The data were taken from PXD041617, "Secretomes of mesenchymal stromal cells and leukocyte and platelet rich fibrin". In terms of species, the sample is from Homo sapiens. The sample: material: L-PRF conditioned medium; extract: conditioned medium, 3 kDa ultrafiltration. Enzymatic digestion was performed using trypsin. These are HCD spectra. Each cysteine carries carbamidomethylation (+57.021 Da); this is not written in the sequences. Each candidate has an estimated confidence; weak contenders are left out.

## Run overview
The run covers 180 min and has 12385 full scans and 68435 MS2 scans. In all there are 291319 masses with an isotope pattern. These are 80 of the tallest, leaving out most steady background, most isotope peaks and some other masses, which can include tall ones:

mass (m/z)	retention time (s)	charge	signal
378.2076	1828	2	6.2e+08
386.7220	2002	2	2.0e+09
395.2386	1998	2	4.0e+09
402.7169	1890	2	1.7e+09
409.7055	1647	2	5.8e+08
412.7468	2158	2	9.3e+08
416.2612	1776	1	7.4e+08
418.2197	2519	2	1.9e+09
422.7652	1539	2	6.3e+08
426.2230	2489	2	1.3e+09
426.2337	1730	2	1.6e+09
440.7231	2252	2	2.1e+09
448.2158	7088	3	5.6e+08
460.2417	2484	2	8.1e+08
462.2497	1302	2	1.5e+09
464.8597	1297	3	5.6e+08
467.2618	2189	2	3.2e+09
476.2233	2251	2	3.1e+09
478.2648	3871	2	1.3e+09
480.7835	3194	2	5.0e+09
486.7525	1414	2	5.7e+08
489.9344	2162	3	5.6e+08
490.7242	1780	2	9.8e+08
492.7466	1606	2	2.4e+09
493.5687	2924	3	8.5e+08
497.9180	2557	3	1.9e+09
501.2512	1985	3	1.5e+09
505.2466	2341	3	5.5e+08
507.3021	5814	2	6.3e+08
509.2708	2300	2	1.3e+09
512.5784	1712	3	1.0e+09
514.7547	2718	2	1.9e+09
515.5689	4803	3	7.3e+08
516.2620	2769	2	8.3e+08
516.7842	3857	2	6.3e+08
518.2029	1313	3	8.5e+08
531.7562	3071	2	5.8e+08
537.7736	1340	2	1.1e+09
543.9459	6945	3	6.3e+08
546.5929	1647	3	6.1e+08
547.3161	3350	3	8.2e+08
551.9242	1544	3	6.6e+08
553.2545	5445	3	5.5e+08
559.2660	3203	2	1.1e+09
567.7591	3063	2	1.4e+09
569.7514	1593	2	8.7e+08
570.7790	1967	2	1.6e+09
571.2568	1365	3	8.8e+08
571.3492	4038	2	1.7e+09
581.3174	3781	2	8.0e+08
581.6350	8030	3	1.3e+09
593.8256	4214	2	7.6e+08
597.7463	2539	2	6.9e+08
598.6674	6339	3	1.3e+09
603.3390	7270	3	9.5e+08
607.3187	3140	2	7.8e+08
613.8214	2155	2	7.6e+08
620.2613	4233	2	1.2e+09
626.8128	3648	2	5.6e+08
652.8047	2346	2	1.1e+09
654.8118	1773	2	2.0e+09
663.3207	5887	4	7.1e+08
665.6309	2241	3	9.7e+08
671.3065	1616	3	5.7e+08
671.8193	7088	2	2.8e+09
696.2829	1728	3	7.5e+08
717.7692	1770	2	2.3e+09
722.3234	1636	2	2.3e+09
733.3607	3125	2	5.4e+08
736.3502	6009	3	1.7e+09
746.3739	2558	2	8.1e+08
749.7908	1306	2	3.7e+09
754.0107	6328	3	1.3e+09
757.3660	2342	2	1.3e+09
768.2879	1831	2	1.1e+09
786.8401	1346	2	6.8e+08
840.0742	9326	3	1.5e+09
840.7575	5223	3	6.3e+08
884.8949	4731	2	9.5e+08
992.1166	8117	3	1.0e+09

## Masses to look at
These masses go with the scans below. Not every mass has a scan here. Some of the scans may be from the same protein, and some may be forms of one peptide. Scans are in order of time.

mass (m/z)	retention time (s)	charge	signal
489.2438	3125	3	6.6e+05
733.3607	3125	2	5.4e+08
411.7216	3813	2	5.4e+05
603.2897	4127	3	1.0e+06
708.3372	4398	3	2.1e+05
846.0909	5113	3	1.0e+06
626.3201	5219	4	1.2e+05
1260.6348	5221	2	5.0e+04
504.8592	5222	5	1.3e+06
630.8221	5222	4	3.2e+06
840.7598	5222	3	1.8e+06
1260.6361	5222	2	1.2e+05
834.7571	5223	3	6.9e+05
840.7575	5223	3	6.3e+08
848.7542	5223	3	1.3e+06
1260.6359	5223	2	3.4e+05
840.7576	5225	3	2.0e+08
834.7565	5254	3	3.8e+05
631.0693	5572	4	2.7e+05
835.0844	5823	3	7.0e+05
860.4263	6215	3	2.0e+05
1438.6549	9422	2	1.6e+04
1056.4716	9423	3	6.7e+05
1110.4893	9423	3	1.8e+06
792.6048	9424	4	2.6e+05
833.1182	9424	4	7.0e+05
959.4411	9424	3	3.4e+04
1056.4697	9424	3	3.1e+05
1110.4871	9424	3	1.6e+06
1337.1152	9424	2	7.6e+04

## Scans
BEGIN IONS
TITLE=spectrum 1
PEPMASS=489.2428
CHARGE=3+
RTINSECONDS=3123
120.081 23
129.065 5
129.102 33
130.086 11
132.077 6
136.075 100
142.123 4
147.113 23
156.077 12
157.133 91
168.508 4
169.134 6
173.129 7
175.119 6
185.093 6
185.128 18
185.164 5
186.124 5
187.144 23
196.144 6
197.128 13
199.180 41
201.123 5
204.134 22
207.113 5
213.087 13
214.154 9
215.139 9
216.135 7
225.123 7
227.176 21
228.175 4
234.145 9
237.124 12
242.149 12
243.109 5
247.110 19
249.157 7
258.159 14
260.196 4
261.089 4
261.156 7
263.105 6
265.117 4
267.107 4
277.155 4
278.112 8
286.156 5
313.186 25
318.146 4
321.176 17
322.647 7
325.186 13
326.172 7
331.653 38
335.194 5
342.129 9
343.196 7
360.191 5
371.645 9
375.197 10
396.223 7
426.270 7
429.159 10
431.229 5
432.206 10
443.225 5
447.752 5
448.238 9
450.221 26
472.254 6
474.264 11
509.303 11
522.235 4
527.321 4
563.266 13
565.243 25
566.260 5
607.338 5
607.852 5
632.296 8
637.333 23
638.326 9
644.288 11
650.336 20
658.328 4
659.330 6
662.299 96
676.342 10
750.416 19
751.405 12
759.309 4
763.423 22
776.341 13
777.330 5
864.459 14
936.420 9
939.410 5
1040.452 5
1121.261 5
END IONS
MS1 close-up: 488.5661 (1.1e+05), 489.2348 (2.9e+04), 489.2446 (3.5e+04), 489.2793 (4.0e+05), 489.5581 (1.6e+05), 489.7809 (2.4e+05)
Proposed sequence: AIQLTYNPDESSK [very high]
What each peak is:
  147.113 y1
  234.145 y2
  321.176 y3
  450.221 y4
  565.243 y5
  662.299 y6
  331.653 y6++
  776.341 y7
  939.410 y8
  1040.452 y9
  185.128 b2
  313.186 b3
  426.270 b4
  527.321 b5
  129.102 y1-H2O
  130.086 y1-NH3
  216.135 y2-H2O
  432.206 y4-H2O
  644.288 y6-H2O
  322.647 y6-H2O++
  759.309 y7-NH3
  632.296 y11-H2O++
  509.303 b5-H2O
  157.133 a2
  185.093 int(PD-CO)
  187.144 int(LT-CO)
  197.128 int(LT-H2O)
  213.087 int(PD)
  214.154 int(IQ-CO)
  215.139 int(LT)
  237.124 int(TY-CO)
  242.149 int(IQ)
  265.117 int(TY)
  278.112 int(YN)
  325.186 int(QLT-H2O)
  342.129 int(PDE)
  343.196 int(QLT)
  429.159 int(PDES)
  136.075 imm. Y

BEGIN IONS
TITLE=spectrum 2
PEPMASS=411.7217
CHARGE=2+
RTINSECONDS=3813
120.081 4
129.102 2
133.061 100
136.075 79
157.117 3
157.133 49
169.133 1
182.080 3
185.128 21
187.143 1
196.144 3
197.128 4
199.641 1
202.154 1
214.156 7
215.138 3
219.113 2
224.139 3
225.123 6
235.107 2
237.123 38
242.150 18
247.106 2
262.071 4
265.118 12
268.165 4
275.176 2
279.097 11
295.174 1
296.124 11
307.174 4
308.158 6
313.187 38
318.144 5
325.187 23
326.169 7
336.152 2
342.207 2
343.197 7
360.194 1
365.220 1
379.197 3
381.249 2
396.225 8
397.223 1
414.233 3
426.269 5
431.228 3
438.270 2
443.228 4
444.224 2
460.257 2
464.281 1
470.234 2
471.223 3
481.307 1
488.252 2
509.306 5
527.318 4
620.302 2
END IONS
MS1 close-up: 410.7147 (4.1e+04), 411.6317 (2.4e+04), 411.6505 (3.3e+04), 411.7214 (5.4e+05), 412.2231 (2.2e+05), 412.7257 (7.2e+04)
Compared with scan 1, the neutral mass is about 643.28 Da lighter. Recurring here: that scan's b2, b3, b4 and b5. Shifted by that mass: that scan's y7 to 133.061 (y1 here), y8 to 296.124 (y2 here).
Proposed sequence: AIQLTYN [high]
What each peak is:
  133.061 y1
  296.124 y2
  185.128 b2
  313.187 b3
  426.269 b4
  527.318 b5
  279.097 y2-NH3
  620.302 y5-H2O
  295.174 b3-H2O
  509.306 b5-H2O
  157.133 a2
  187.143 int(LT-CO)
  197.128 int(LT-H2O)
  214.156 int(IQ-CO)
  215.138 int(LT)
  237.123 int(TY-CO)
  242.150 int(IQ)
  247.106 int(TY-H2O)
  265.118 int(TY)
  325.187 int(QLT-H2O)
  343.197 int(QLT)
  136.075 imm. Y

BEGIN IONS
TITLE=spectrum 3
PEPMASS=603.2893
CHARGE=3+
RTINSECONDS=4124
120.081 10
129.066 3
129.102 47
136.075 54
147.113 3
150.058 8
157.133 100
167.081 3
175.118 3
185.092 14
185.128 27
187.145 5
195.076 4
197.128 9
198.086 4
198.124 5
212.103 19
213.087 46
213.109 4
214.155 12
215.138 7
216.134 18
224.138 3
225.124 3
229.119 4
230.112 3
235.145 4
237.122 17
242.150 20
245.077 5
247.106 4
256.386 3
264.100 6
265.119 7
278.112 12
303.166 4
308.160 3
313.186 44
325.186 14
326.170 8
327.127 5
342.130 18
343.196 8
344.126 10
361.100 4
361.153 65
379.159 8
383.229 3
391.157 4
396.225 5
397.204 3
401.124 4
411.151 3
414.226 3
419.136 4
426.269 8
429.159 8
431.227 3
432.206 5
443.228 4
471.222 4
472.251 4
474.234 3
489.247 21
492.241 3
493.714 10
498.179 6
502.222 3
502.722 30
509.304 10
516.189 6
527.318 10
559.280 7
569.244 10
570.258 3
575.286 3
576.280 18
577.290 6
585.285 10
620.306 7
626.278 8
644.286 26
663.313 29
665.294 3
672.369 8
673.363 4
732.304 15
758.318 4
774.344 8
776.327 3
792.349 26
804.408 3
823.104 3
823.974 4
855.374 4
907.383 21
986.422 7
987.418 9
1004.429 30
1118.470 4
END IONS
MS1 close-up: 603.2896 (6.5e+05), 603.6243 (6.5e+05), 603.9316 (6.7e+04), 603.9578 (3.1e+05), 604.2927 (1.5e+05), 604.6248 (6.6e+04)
Compared with scan 1, this peptide measures about 342.14 Da heavier. Shared peaks include scan 1's b2, b3, b4 and b5. Moved by the same mass: scan 1's y1 to 489.247 (y4 here), y2 to 576.280 (y5 here), y3 to 663.313 (y6 here), y4 to 792.349 (y7 here), y5 to 907.383 (y8 here).
Proposed sequence: AIQLTYNPDESSKPNM [very high]
What each peak is:
  150.058 y1
  264.100 y2
  361.153 y3
  489.247 y4
  576.280 y5
  663.313 y6
  792.349 y7
  907.383 y8
  1004.429 y9
  502.722 y9++
  1118.470 y10
  185.128 b2
  313.186 b3
  426.269 b4
  527.318 b5
  344.126 y3-NH3
  774.344 y7-H2O
  986.422 y9-H2O
  987.418 y9-NH3
  493.714 y9-H2O++
  509.304 b5-H2O
  672.369 b6-H2O
  673.363 b6-NH3
  157.133 a2
  185.092 int(PD-CO)
  187.145 int(LT-CO)
  197.128 int(LT-H2O)
  198.124 int(SK-H2O)
  212.103 int(NP)
  213.087 int(PD)
  214.155 int(IQ-CO)
  215.138 int(LT)
  216.134 int(SK)
  237.122 int(TY-CO)
  242.150 int(IQ)
  245.077 int(DE)
  247.106 int(TY-H2O)
  265.119 int(TY)
  278.112 int(YN)
  303.166 int(SSK)
  325.186 int(QLT-H2O)
  327.127 int(NPD)
  342.130 int(PDE)
  343.196 int(QLT)
  379.159 int(TYN)
  429.159 int(PDES)
  432.206 int(ESSK)
  492.241 int(LTYN)
  516.189 int(PDESS)
  644.286 int(PDESSK)
  136.075 imm. Y
  213.109 int(NP) isotope

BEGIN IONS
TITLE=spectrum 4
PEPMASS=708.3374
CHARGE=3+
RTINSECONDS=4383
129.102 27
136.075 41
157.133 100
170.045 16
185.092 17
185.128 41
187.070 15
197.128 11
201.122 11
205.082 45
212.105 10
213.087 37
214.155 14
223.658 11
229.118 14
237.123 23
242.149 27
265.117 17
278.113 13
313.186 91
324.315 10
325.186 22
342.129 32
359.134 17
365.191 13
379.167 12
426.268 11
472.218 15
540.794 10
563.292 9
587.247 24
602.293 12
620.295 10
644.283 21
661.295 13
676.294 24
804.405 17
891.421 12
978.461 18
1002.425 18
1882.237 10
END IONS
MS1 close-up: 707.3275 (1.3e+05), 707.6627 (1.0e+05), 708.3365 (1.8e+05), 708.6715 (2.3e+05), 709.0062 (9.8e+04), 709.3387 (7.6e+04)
Relative to scan 3, the neutral mass is about 315.14 Da heavier. Recurring here: that scan's b2, b3 and b4. Moved by the same mass: scan 3's y3 to 676.294 (y6 here), y5 to 891.421 (y8 here), y6 to 978.461 (y9 here).
Proposed sequence: AIQLTYNPDESSKPNM[Oxidation]IDA [moderate] or AIQLTYNPDESSKP[Oxidation]NMIDA [very low]
The site of the modification is ambiguous.
What each peak is for the leading candidate:
  205.082 y2
  676.294 y6
  891.421 y8
  978.461 y9
  185.128 b2
  313.186 b3
  426.268 b4
  187.070 y2-H2O
  157.133 a2
  185.092 int(PD-CO)
  201.122 int(ID-CO)
  213.087 int(PD)
  214.155 int(IQ-CO)
  229.118 int(ID)
  237.123 int(TY-CO)
  242.149 int(IQ)
  265.117 int(TY)
  278.113 int(YN)
  342.129 int(PDE)
  472.218 int(PNM[Oxidation]I)
  587.247 int(PNM[Oxidation]ID)
  644.283 int(PDESSK)
  136.075 imm. Y

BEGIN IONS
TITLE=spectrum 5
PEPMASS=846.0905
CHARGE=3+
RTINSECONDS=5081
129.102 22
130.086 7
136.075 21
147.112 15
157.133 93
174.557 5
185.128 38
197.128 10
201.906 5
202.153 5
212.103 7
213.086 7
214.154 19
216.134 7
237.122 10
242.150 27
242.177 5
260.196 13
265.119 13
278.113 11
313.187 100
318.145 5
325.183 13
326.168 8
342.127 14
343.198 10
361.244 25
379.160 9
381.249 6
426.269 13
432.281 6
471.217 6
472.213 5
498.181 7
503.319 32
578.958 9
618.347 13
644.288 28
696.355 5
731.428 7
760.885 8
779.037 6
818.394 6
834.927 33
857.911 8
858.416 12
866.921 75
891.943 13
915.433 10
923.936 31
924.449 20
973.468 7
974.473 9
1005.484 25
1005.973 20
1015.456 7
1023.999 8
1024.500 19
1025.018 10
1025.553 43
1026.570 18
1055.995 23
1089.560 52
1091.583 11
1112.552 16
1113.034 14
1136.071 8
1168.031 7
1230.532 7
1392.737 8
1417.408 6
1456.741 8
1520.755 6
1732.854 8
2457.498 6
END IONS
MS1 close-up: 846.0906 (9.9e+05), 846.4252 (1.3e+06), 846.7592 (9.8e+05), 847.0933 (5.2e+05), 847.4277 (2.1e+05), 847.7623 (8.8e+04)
Relative to scan 3, this peptide measures about 728.40 Da heavier. Shared peaks include scan 3's b2, b3 and b4. Shifted by that mass, divided by the ion's charge: scan 3's y3 to 1089.560 (y10 here), y7 to 1520.755 (y14 here), y9 to 1732.854 (y16 here), y9++ to 866.921 (y16++ here).
Proposed sequence: AIQLTYNPDESSKPNM[Oxidation]IDAATLK [very high]
What each peak is:
  147.112 y1
  260.196 y2
  361.244 y3
  432.281 y4
  503.319 y5
  618.347 y6
  731.428 y7
  1089.560 y10
  696.355 y13++
  1520.755 y14
  760.885 y14++
  818.394 y15++
  1732.854 y16
  866.921 y16++
  923.936 y17++
  1005.484 y18++
  1055.995 y19++
  1112.552 y20++
  185.128 b2
  313.187 b3
  426.269 b4
  129.102 y1-H2O
  130.086 y1-NH3
  1025.553 y10-CH4SO
  834.927 y16-CH4SO++
  857.911 y16-H2O++
  858.416 y16-NH3++
  891.943 y17-CH4SO++
  915.433 y17-NH3++
  1023.999 y19-CH4SO++
  157.133 a2
  212.103 int(NP)
  213.086 int(PD)
  214.154 int(IQ-CO)
  216.134 int(SK)
  237.122 int(TY-CO)
  242.150 int(IQ)
  265.119 int(TY)
  278.113 int(YN)
  342.127 int(PDE)
  343.198 int(QLT)
  379.160 int(TYN)
  644.288 int(PDESSK)
  136.075 imm. Y
  1024.500 y19-CH4SO++ isotope

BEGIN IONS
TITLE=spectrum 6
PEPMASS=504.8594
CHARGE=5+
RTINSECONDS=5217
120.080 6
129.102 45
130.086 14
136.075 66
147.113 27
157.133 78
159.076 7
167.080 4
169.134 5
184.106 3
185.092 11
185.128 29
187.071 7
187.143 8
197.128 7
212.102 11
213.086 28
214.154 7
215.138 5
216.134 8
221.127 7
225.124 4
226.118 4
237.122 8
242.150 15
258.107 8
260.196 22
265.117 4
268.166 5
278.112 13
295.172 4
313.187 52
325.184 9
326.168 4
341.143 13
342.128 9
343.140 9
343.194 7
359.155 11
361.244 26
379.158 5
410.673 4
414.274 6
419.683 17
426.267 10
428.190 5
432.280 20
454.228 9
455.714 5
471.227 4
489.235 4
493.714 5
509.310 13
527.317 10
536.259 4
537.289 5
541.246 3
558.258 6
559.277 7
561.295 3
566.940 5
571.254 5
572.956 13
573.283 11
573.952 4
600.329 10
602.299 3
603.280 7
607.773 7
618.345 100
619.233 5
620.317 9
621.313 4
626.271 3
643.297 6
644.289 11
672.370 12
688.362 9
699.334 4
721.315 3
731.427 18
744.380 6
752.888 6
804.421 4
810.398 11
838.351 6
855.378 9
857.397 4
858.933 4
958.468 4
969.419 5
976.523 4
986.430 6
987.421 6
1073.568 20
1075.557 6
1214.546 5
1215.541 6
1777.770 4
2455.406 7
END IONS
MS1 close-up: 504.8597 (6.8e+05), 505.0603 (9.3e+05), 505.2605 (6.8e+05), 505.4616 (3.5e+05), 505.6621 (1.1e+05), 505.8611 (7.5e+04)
Compared with scan 5, this peptide measures about 15.99 Da lighter. Shared peaks include scan 5's b3, b4, y1, y2, y3, y4, y6 and y7. Moved by the same mass, divided by the ion's charge: scan 5's y10 to 1073.568, y13++ to 688.362, y14++ to 752.888, y15++ to 810.398, y16++ to 858.933.
Proposed sequence: AIQLTYNPDESSKPNMIDAATLK [very high]
What each peak is:
  147.113 y1
  260.196 y2
  361.244 y3
  432.280 y4
  618.345 y6
  731.427 y7
  976.523 y9
  1073.568 y10
  537.289 y10++
  688.362 y13++
  752.888 y14++
  810.398 y15++
  858.933 y16++
  572.956 y16+++
  185.128 b2
  313.187 b3
  426.267 b4
  527.317 b5
  804.421 b7
  129.102 y1-H2O
  130.086 y1-NH3
  414.274 y4-H2O
  600.329 y6-H2O
  744.380 y14-NH3++
  295.172 b3-H2O
  509.310 b5-H2O
  672.370 b6-H2O
  1214.546 b11-H2O
  1215.541 b11-NH3
  157.133 a2
  159.076 int(DA-CO)
  184.106 int(NP-CO)
  185.092 int(PD-CO)
  187.071 int(DA)
  187.143 int(LT-CO)
  197.128 int(LT-H2O)
  212.102 int(NP)
  213.086 int(PD)
  214.154 int(IQ-CO)
  215.138 int(LT)
  216.134 int(SK)
  237.122 int(TY-CO)
  242.150 int(IQ)
  258.107 int(DAA)
  265.117 int(TY)
  278.112 int(YN)
  325.184 int(QLT-H2O)
  342.128 int(PDE)
  343.140 int(PNM)
  343.194 int(QLT)
  359.155 int(DAAT)
  379.158 int(TYN)
  571.254 int(PNMID)
  644.289 int(PDESSK)
  136.075 imm. Y

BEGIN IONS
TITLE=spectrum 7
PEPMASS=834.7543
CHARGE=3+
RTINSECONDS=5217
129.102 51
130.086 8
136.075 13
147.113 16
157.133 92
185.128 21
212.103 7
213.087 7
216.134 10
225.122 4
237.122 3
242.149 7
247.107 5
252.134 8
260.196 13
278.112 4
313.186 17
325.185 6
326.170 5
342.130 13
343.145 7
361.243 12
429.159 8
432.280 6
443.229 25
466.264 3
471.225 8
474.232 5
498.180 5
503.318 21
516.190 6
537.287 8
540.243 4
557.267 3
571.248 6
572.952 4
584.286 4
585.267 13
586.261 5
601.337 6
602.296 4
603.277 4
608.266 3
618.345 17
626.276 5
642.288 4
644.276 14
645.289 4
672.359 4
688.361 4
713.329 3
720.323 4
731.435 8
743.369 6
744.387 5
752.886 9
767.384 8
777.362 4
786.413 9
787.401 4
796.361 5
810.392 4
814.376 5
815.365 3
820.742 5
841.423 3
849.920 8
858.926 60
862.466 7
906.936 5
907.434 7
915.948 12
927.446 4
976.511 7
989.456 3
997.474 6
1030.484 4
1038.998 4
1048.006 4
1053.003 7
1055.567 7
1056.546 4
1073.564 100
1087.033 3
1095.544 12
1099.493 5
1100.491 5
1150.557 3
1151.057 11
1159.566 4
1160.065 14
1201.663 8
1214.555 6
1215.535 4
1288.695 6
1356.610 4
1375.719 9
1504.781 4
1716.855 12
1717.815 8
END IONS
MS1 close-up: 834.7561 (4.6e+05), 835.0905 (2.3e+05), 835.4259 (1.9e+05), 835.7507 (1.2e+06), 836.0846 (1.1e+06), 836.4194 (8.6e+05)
Against scan 6, the neutral mass is about 18.02 Da lighter. Recurring here: scan 6's y7, y9, y10, y10++, y13++, y14++, y15++ and y16++. Shifted by that mass: scan 6's b7 to 786.413.
Proposed sequence: AIQLT[Dehydrated]YNPDESSKPNMIDAATLK [high]
What each peak is:
  147.113 y1
  260.196 y2
  361.243 y3
  432.280 y4
  503.318 y5
  618.345 y6
  731.435 y7
  862.466 y8
  976.511 y9
  1073.564 y10
  537.287 y10++
  1201.663 y11
  601.337 y11++
  1288.695 y12
  1375.719 y13
  688.361 y13++
  1504.781 y14
  752.886 y14++
  810.392 y15++
  1716.855 y16
  858.926 y16++
  915.948 y17++
  997.474 y18++
  1038.998 y19++
  1095.544 y20++
  1159.566 y21++
  185.128 b2
  313.186 b3
  672.359 b6
  786.413 b7
  1214.555 b11
  129.102 y1-H2O
  130.086 y1-NH3
  1055.567 y10-H2O
  1056.546 y10-NH3
  849.920 y16-H2O++
  906.936 y17-H2O++
  907.434 y17-NH3++
  1030.484 y19-NH3++
  1087.033 y20-NH3++
  1150.557 y21-H2O++
  1151.057 y21-NH3++
  157.133 a2
  212.103 int(NP)
  213.087 int(PD)
  216.134 int(SK)
  242.149 int(IQ)
  247.107 int(T[Dehydrated]Y)
  278.112 int(YN)
  325.185 int(QLT[Dehydrated])
  342.130 int(PDE)
  343.145 int(PNM)
  429.159 int(PDES)
  474.232 int(LT[Dehydrated]YN)
  516.190 int(PDESS)
  642.288 int(PNMIDA)
  136.075 imm. Y

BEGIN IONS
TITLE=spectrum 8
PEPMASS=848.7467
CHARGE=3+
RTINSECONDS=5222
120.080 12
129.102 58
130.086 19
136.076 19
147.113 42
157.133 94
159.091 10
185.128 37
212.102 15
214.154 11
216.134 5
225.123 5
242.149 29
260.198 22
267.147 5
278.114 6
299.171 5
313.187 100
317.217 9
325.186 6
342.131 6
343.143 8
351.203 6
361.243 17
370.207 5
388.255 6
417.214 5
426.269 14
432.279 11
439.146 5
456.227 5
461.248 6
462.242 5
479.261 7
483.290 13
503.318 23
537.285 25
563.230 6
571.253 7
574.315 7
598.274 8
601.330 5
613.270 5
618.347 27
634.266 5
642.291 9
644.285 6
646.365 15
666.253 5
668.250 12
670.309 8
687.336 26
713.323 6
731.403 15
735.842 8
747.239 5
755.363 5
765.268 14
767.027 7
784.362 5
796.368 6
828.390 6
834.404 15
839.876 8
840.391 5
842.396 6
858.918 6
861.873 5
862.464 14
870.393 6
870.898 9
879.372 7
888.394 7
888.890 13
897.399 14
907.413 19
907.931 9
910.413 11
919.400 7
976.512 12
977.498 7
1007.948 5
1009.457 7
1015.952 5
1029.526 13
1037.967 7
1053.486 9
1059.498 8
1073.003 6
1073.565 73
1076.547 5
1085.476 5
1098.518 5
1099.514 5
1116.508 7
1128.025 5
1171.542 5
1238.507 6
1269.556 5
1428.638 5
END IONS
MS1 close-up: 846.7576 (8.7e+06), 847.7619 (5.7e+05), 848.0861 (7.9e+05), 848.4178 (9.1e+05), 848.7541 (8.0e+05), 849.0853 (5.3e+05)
Compared with scan 6, this peptide measures about 23.96 Da heavier. Recurring here: scan 6's y1, y2, y3, y4, y6, y9, y10 and y10++. Shifted by that mass, divided by the ion's charge: scan 6's y16++ to 870.898.
Proposed sequence: AIQLTYNPDESSKPNMIDAATLK, carrying an aluminium ion in place of three protons (+23.958 Da) at an undetermined site [high]
What each peak is:
  147.113 y1
  260.198 y2
  361.243 y3
  432.279 y4
  503.318 y5
  618.347 y6
  862.464 y8
  976.512 y9
  1073.565 y10
  537.285 y10++
  601.330 y11++
  870.898 y16++
  1009.457 y18++
  1116.508 y20++
  185.128 b2
  313.187 b3
  426.269 b4
  907.413 b16++
  129.102 y1-H2O
  130.086 y1-NH3
  919.400 y17-NH3++
  1171.542 y21-H2O++
  157.133 a2
  212.102 int(NP)
  214.154 int(IQ-CO)
  216.134 int(SK)
  242.149 int(IQ)
  278.114 int(YN)
  343.143 int(PNM)
  456.227 int(PNMI)
  571.253 int(PNMID)
  642.291 int(PNMIDA)
  668.250 int(PD[Cation:Al]ESSK)
  136.076 imm. Y

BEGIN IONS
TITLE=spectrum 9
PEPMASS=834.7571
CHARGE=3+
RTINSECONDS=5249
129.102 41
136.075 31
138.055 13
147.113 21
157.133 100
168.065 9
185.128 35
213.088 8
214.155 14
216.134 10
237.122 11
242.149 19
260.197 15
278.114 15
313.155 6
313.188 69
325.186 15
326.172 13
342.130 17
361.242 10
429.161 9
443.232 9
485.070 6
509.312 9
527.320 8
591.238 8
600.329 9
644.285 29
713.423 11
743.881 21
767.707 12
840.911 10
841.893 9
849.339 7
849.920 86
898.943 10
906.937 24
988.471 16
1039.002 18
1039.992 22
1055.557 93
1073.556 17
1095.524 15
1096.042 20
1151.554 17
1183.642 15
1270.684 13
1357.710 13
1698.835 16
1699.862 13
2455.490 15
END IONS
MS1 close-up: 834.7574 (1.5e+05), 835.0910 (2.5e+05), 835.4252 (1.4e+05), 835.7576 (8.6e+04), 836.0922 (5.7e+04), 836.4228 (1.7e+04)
The same precursor as scan 7. A modification may sit on another residue here, which would move the fragments between the two sites. Recurring here: that scan's b2, b3, y1, y2, y3, y19++ and y20++.
Proposed sequence: AIQLTYNPDESSKPNMID[Dehydrated]AATLK [moderate] or AIQLTYNPDESSKPNMIDAAT[Dehydrated]LK [very low]
The site of the modification is ambiguous.
What each peak is for the leading candidate:
  147.113 y1
  260.197 y2
  361.242 y3
  600.329 y6
  713.423 y7
  1055.557 y10
  1183.642 y11
  1270.684 y12
  1357.710 y13
  743.881 y14++
  1698.835 y16
  849.920 y16++
  906.937 y17++
  988.471 y18++
  1039.002 y19++
  1095.524 y20++
  185.128 b2
  313.188 b3
  527.320 b5
  129.102 y1-H2O
  840.911 y16-H2O++
  509.312 b5-H2O
  157.133 a2
  213.088 int(PD)
  214.155 int(IQ-CO)
  216.134 int(SK)
  242.149 int(IQ)
  278.114 int(YN)
  342.130 int(PDE)
  429.161 int(PDES)
  644.285 int(PDESSK)
  136.075 imm. Y

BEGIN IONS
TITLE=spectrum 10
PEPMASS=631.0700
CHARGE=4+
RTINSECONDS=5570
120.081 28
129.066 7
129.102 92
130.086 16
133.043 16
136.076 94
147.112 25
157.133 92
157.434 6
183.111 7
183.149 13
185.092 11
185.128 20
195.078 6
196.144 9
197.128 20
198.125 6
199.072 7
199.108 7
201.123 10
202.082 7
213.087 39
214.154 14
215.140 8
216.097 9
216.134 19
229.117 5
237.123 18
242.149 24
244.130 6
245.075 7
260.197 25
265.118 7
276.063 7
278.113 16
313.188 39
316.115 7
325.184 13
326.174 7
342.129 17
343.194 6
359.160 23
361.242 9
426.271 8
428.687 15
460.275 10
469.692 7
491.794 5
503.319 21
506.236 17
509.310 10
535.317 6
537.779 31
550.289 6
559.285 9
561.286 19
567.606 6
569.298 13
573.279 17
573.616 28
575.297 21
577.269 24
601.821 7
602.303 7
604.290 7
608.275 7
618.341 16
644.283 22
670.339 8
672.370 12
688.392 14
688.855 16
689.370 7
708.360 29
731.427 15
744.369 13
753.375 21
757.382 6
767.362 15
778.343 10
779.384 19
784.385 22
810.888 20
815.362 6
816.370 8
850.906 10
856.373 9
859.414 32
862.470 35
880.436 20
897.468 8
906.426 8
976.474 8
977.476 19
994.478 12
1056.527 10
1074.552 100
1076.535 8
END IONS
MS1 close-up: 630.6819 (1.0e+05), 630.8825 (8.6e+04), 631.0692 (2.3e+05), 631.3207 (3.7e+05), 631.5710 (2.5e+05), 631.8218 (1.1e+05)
Against scan 6, the neutral mass is about 0.99 Da heavier. Shared peaks include scan 6's b2, b3, b4, y1, y2, y3, y6 and y7. Moved by the same mass, divided by the ion's charge: scan 6's y10 to 1074.552, y10++ to 537.779, y13++ to 688.855, y14++ to 753.375, y15++ to 810.888.
Proposed sequence: AIQLTYNPDESSKPN[Deamidated]MIDAATLK [very high]
What each peak is:
  147.112 y1
  260.197 y2
  361.242 y3
  503.319 y5
  618.341 y6
  731.427 y7
  862.470 y8
  1074.552 y10
  537.779 y10++
  601.821 y11++
  688.855 y13++
  753.375 y14++
  810.888 y15++
  859.414 y16++
  573.279 y16+++
  185.128 b2
  313.188 b3
  426.271 b4
  129.102 y1-H2O
  130.086 y1-NH3
  1056.527 y10-H2O
  744.369 y14-H2O++
  850.906 y16-NH3++
  509.310 b5-H2O
  672.370 b6-H2O
  157.133 a2
  185.092 int(PD-CO)
  197.128 int(LT-H2O)
  201.123 int(ID-CO)
  213.087 int(PD)
  214.154 int(IQ-CO)
  215.140 int(LT)
  216.134 int(SK)
  229.117 int(ID)
  237.123 int(TY-CO)
  242.149 int(IQ)
  244.130 int(AAT)
  245.075 int(DE)
  265.118 int(TY)
  278.113 int(YN)
  325.184 int(QLT-H2O)
  342.129 int(PDE)
  343.194 int(QLT)
  644.283 int(PDESSK)
  136.076 imm. Y
  573.616 y16+++ isotope

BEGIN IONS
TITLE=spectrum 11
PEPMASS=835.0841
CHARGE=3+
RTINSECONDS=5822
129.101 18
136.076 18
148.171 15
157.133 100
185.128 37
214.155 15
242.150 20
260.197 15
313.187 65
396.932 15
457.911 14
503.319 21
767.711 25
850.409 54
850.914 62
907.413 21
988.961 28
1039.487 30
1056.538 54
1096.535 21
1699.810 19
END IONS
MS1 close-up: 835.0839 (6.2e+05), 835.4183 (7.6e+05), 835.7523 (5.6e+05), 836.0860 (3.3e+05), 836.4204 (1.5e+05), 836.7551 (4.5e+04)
Proposed sequence: AIQLTYNPDESSKPN[Ammonia-loss]MIDAATLK [very low]
What each peak is:
  260.197 y2
  503.319 y5
  1056.538 y10
  1699.810 y16
  850.409 y16++
  988.961 y18++
  1039.487 y19++
  185.128 b2
  313.187 b3
  129.101 y1-H2O
  157.133 a2
  214.155 int(IQ-CO)
  242.150 int(IQ)
  136.076 imm. Y
  850.914 y16++ isotope

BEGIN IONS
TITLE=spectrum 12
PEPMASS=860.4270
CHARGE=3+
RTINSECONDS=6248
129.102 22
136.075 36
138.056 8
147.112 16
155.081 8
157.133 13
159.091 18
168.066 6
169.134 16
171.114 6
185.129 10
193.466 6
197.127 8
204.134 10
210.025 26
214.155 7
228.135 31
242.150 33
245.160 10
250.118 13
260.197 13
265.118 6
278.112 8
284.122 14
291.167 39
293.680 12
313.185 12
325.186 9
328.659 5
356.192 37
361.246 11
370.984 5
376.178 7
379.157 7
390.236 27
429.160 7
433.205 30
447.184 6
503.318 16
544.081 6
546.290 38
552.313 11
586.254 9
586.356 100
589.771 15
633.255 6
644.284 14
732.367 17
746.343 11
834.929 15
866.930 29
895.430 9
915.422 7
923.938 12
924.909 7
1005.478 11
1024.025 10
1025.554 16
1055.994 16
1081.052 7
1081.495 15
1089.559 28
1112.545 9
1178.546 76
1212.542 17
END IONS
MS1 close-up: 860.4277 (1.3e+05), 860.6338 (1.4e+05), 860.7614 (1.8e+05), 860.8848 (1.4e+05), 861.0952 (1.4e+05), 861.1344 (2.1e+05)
Relative to scan 5, this peptide measures about 43.01 Da heavier. The peaks in common include that scan's y3, y5, y10, y16++, y17++, y18++, y19++ and y20++. Shifted by that mass: scan 5's b2 to 228.135, b3 to 356.192.
Proposed sequence: [Carbamyl]-AIQLTYNPDESSKPNM[Oxidation]IDAATLK [moderate]
What each peak is:
  147.112 y1
  260.197 y2
  361.246 y3
  503.318 y5
  1089.559 y10
  866.930 y16++
  923.938 y17++
  1005.478 y18++
  1055.994 y19++
  1112.545 y20++
  228.135 b2
  356.192 b3
  924.909 b16++
  129.102 y1-H2O
  1025.554 y10-CH4SO
  834.929 y16-CH4SO++
  915.422 y17-NH3++
  552.313 b5-H2O
  313.185 int(SKP)
  429.160 int(PDES)
  644.284 int(PDESSK)
  136.075 imm. Y

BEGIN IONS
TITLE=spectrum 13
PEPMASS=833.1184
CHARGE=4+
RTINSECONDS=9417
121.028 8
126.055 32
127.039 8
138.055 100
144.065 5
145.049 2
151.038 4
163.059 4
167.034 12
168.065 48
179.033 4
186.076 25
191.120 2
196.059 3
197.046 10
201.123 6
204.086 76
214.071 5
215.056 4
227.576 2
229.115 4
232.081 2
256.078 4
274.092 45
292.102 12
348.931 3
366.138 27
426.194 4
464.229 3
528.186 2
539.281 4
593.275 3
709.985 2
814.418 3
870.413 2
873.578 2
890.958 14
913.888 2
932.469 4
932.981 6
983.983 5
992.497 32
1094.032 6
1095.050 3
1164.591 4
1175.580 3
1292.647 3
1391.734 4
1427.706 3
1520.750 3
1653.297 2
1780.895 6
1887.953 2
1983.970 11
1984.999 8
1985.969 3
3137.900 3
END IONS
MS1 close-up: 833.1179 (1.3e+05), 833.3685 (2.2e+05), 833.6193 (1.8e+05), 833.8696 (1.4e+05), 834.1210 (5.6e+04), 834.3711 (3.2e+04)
Proposed sequence: DLQSLEDILHQVEN[Glycan:HexNAc3Hex4NeuAc1]K [high]
What each peak is:
  229.115 b2
  1164.591 b10
  1292.647 b11
  1391.734 b12
  1520.750 b13
  426.194 b4-H2O
  539.281 b5-H2O
  201.123 a2
  138.055 ox HexNAc fragment
  144.065 ox HexNAc fragment
  168.065 ox HexNAc-2H2O
  186.076 ox HexNAc-H2O
  204.086 ox HexNAc
  274.092 ox NeuAc-H2O
  292.102 ox NeuAc
  366.138 ox HexHexNAc
  528.186 ox Hex2HexNAc
  890.958 Y0++
  992.497 Y1++
  1094.032 Y2++
  1780.895 Y0
  1983.970 Y1

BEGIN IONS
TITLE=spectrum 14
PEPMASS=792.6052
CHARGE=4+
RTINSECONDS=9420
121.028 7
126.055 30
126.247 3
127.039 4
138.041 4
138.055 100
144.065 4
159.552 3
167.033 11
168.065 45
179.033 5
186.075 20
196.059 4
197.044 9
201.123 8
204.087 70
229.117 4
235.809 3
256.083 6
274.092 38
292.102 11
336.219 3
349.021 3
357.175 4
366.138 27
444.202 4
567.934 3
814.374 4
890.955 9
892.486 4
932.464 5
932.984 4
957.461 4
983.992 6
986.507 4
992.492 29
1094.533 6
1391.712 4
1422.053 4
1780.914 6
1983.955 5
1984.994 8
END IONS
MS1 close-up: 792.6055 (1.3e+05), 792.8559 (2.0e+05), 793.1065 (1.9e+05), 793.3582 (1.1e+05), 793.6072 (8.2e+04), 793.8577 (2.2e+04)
Proposed sequence: DLQSLEDILHQVEN[Glycan:HexNAc3Hex3NeuAc1]K [high]
What each peak is:
  229.117 b2
  357.175 b3
  444.202 b4
  1391.712 b12
  201.123 a2
  138.055 ox HexNAc fragment
  144.065 ox HexNAc fragment
  168.065 ox HexNAc-2H2O
  186.075 ox HexNAc-H2O
  204.087 ox HexNAc
  274.092 ox NeuAc-H2O
  292.102 ox NeuAc
  366.138 ox HexHexNAc
  890.955 Y0++
  992.492 Y1++
  1780.914 Y0
  1983.955 Y1

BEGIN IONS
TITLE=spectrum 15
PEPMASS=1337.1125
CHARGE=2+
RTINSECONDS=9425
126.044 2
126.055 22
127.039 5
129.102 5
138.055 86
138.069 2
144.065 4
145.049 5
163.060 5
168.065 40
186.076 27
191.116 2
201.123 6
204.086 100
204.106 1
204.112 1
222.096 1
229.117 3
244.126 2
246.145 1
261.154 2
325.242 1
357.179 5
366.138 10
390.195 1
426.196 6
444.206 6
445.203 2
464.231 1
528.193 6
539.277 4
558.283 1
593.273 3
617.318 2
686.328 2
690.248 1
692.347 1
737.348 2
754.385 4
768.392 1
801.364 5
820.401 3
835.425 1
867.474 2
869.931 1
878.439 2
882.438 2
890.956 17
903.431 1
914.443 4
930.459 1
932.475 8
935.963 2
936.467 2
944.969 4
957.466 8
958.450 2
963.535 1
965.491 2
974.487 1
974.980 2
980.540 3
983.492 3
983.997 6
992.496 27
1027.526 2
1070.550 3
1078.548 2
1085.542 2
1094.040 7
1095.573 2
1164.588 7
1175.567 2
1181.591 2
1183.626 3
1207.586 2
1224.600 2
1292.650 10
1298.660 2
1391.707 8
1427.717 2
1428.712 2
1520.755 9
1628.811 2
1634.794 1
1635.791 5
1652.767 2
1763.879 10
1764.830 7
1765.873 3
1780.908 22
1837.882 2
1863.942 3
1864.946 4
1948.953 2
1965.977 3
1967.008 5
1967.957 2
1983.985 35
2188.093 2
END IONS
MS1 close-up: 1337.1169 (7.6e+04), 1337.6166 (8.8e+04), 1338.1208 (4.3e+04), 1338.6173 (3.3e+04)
Proposed sequence: DLQSLEDILHQVEN[Glycan:HexNAc2Hex3]K [high]
What each peak is:
  261.154 y2
  390.195 y3
  617.318 y5
  754.385 y6
  867.474 y7
  980.540 y8
  1095.573 y9
  1224.600 y10
  229.117 b2
  357.179 b3
  444.206 b4
  686.328 b6
  801.364 b7
  914.443 b8
  1027.526 b9
  1164.588 b10
  1292.650 b11
  1391.707 b12
  1520.755 b13
  1634.794 b14
  129.102 y1-H2O
  244.126 y2-NH3
  737.348 y6-NH3
  963.535 y8-NH3
  1078.548 y9-NH3
  1207.586 y10-NH3
  768.392 y13-NH3++
  426.196 b4-H2O
  539.277 b5-H2O
  201.123 a2
  138.055 ox HexNAc fragment
  144.065 ox HexNAc fragment
  168.065 ox HexNAc-2H2O
  186.076 ox HexNAc-H2O
  204.086 ox HexNAc
  366.138 ox HexHexNAc
  528.193 ox Hex2HexNAc
  890.956 Y0++
  992.496 Y1++
  1094.040 Y2++
  1780.908 Y0
  1983.985 Y1

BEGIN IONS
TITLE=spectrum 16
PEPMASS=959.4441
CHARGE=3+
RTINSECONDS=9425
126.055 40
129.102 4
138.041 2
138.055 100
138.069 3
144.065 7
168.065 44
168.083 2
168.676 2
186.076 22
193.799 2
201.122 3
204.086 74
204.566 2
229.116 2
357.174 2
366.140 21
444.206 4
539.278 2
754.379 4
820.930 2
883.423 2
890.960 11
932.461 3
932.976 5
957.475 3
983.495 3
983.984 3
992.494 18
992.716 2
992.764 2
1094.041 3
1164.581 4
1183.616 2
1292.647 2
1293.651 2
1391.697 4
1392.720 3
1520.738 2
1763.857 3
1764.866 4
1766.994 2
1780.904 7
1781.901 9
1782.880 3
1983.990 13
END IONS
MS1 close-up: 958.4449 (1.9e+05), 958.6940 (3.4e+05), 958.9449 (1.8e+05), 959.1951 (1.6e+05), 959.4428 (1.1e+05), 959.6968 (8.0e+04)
Proposed sequence: DLQSLEDILHQVEN[Glycan:HexNAc3Hex3]K [high]
What each peak is:
  754.379 y6
  229.116 b2
  357.174 b3
  444.206 b4
  1164.581 b10
  1292.647 b11
  1391.697 b12
  1520.738 b13
  129.102 y1-H2O
  539.278 b5-H2O
  201.122 a2
  138.055 ox HexNAc fragment
  144.065 ox HexNAc fragment
  168.065 ox HexNAc-2H2O
  186.076 ox HexNAc-H2O
  204.086 ox HexNAc
  366.140 ox HexHexNAc
  992.494 Y1++
  1780.904 Y0
  1293.651 b11 isotope
  1781.901 Y0 isotope

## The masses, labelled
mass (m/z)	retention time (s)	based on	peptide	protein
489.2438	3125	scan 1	AIQLTYNPDESSK	FGG
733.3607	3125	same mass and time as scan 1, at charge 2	AIQLTYNPDESSK	FGG
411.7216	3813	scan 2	AIQLTYN	FGG
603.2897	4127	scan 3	AIQLTYNPDESSKPNM	FGG
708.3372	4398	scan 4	AIQLTYNPDESSKPNM[Oxidation]IDA (site uncertain)	FGG
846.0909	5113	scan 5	AIQLTYNPDESSKPNM[Oxidation]IDAATLK	FGG
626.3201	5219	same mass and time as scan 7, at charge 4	AIQLT[Dehydrated]YNPDESSKPNMIDAATLK	FGG
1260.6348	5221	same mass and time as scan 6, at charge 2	AIQLTYNPDESSKPNMIDAATLK	FGG
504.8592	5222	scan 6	AIQLTYNPDESSKPNMIDAATLK	FGG
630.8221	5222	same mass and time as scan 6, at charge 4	AIQLTYNPDESSKPNMIDAATLK	FGG
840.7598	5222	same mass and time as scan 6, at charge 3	AIQLTYNPDESSKPNMIDAATLK	FGG
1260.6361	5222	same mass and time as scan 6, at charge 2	AIQLTYNPDESSKPNMIDAATLK	FGG
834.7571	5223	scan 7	AIQLT[Dehydrated]YNPDESSKPNMIDAATLK	FGG
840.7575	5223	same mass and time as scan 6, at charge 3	AIQLTYNPDESSKPNMIDAATLK	FGG
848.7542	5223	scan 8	AIQLTYNPDESSKPNMIDAATLK + an aluminium ion in place of three protons (+23.958 Da) (site open)	FGG
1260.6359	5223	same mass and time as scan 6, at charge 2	AIQLTYNPDESSKPNMIDAATLK	FGG
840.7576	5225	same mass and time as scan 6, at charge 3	AIQLTYNPDESSKPNMIDAATLK	FGG
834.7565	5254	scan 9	AIQLTYNPDESSKPNMID[Dehydrated]AATLK (site uncertain)	FGG
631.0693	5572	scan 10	AIQLTYNPDESSKPN[Deamidated]MIDAATLK	FGG
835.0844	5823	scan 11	AIQLTYNPDESSKPN[Ammonia-loss]MIDAATLK (only a guess)	FGG, if the peptide is right
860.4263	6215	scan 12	[Carbamyl]-AIQLTYNPDESSKPNM[Oxidation]IDAATLK (uncertain)	FGG, if the peptide is right
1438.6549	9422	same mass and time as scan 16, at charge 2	DLQSLEDILHQVEN[Glycan:HexNAc3Hex3]K	FGG
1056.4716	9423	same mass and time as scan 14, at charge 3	DLQSLEDILHQVEN[Glycan:HexNAc3Hex3NeuAc1]K	FGG
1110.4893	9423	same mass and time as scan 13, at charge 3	DLQSLEDILHQVEN[Glycan:HexNAc3Hex4NeuAc1]K	FGG
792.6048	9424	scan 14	DLQSLEDILHQVEN[Glycan:HexNAc3Hex3NeuAc1]K	FGG
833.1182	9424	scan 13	DLQSLEDILHQVEN[Glycan:HexNAc3Hex4NeuAc1]K	FGG
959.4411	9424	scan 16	DLQSLEDILHQVEN[Glycan:HexNAc3Hex3]K	FGG
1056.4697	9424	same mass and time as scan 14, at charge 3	DLQSLEDILHQVEN[Glycan:HexNAc3Hex3NeuAc1]K	FGG
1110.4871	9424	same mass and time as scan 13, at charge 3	DLQSLEDILHQVEN[Glycan:HexNAc3Hex4NeuAc1]K	FGG
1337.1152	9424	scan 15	DLQSLEDILHQVEN[Glycan:HexNAc2Hex3]K	FGG

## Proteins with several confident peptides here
- Scans 1, 2, 3, 4, 5, 6, 7, 8, 9, 10, 13, 14, 15 and 16: 6 peptides of Fibrinogen gamma chain (FGG, P02679). These scans cover residues 65-79 and 89-111 of its 453 residues. Scans 11 and 12 may belong here too.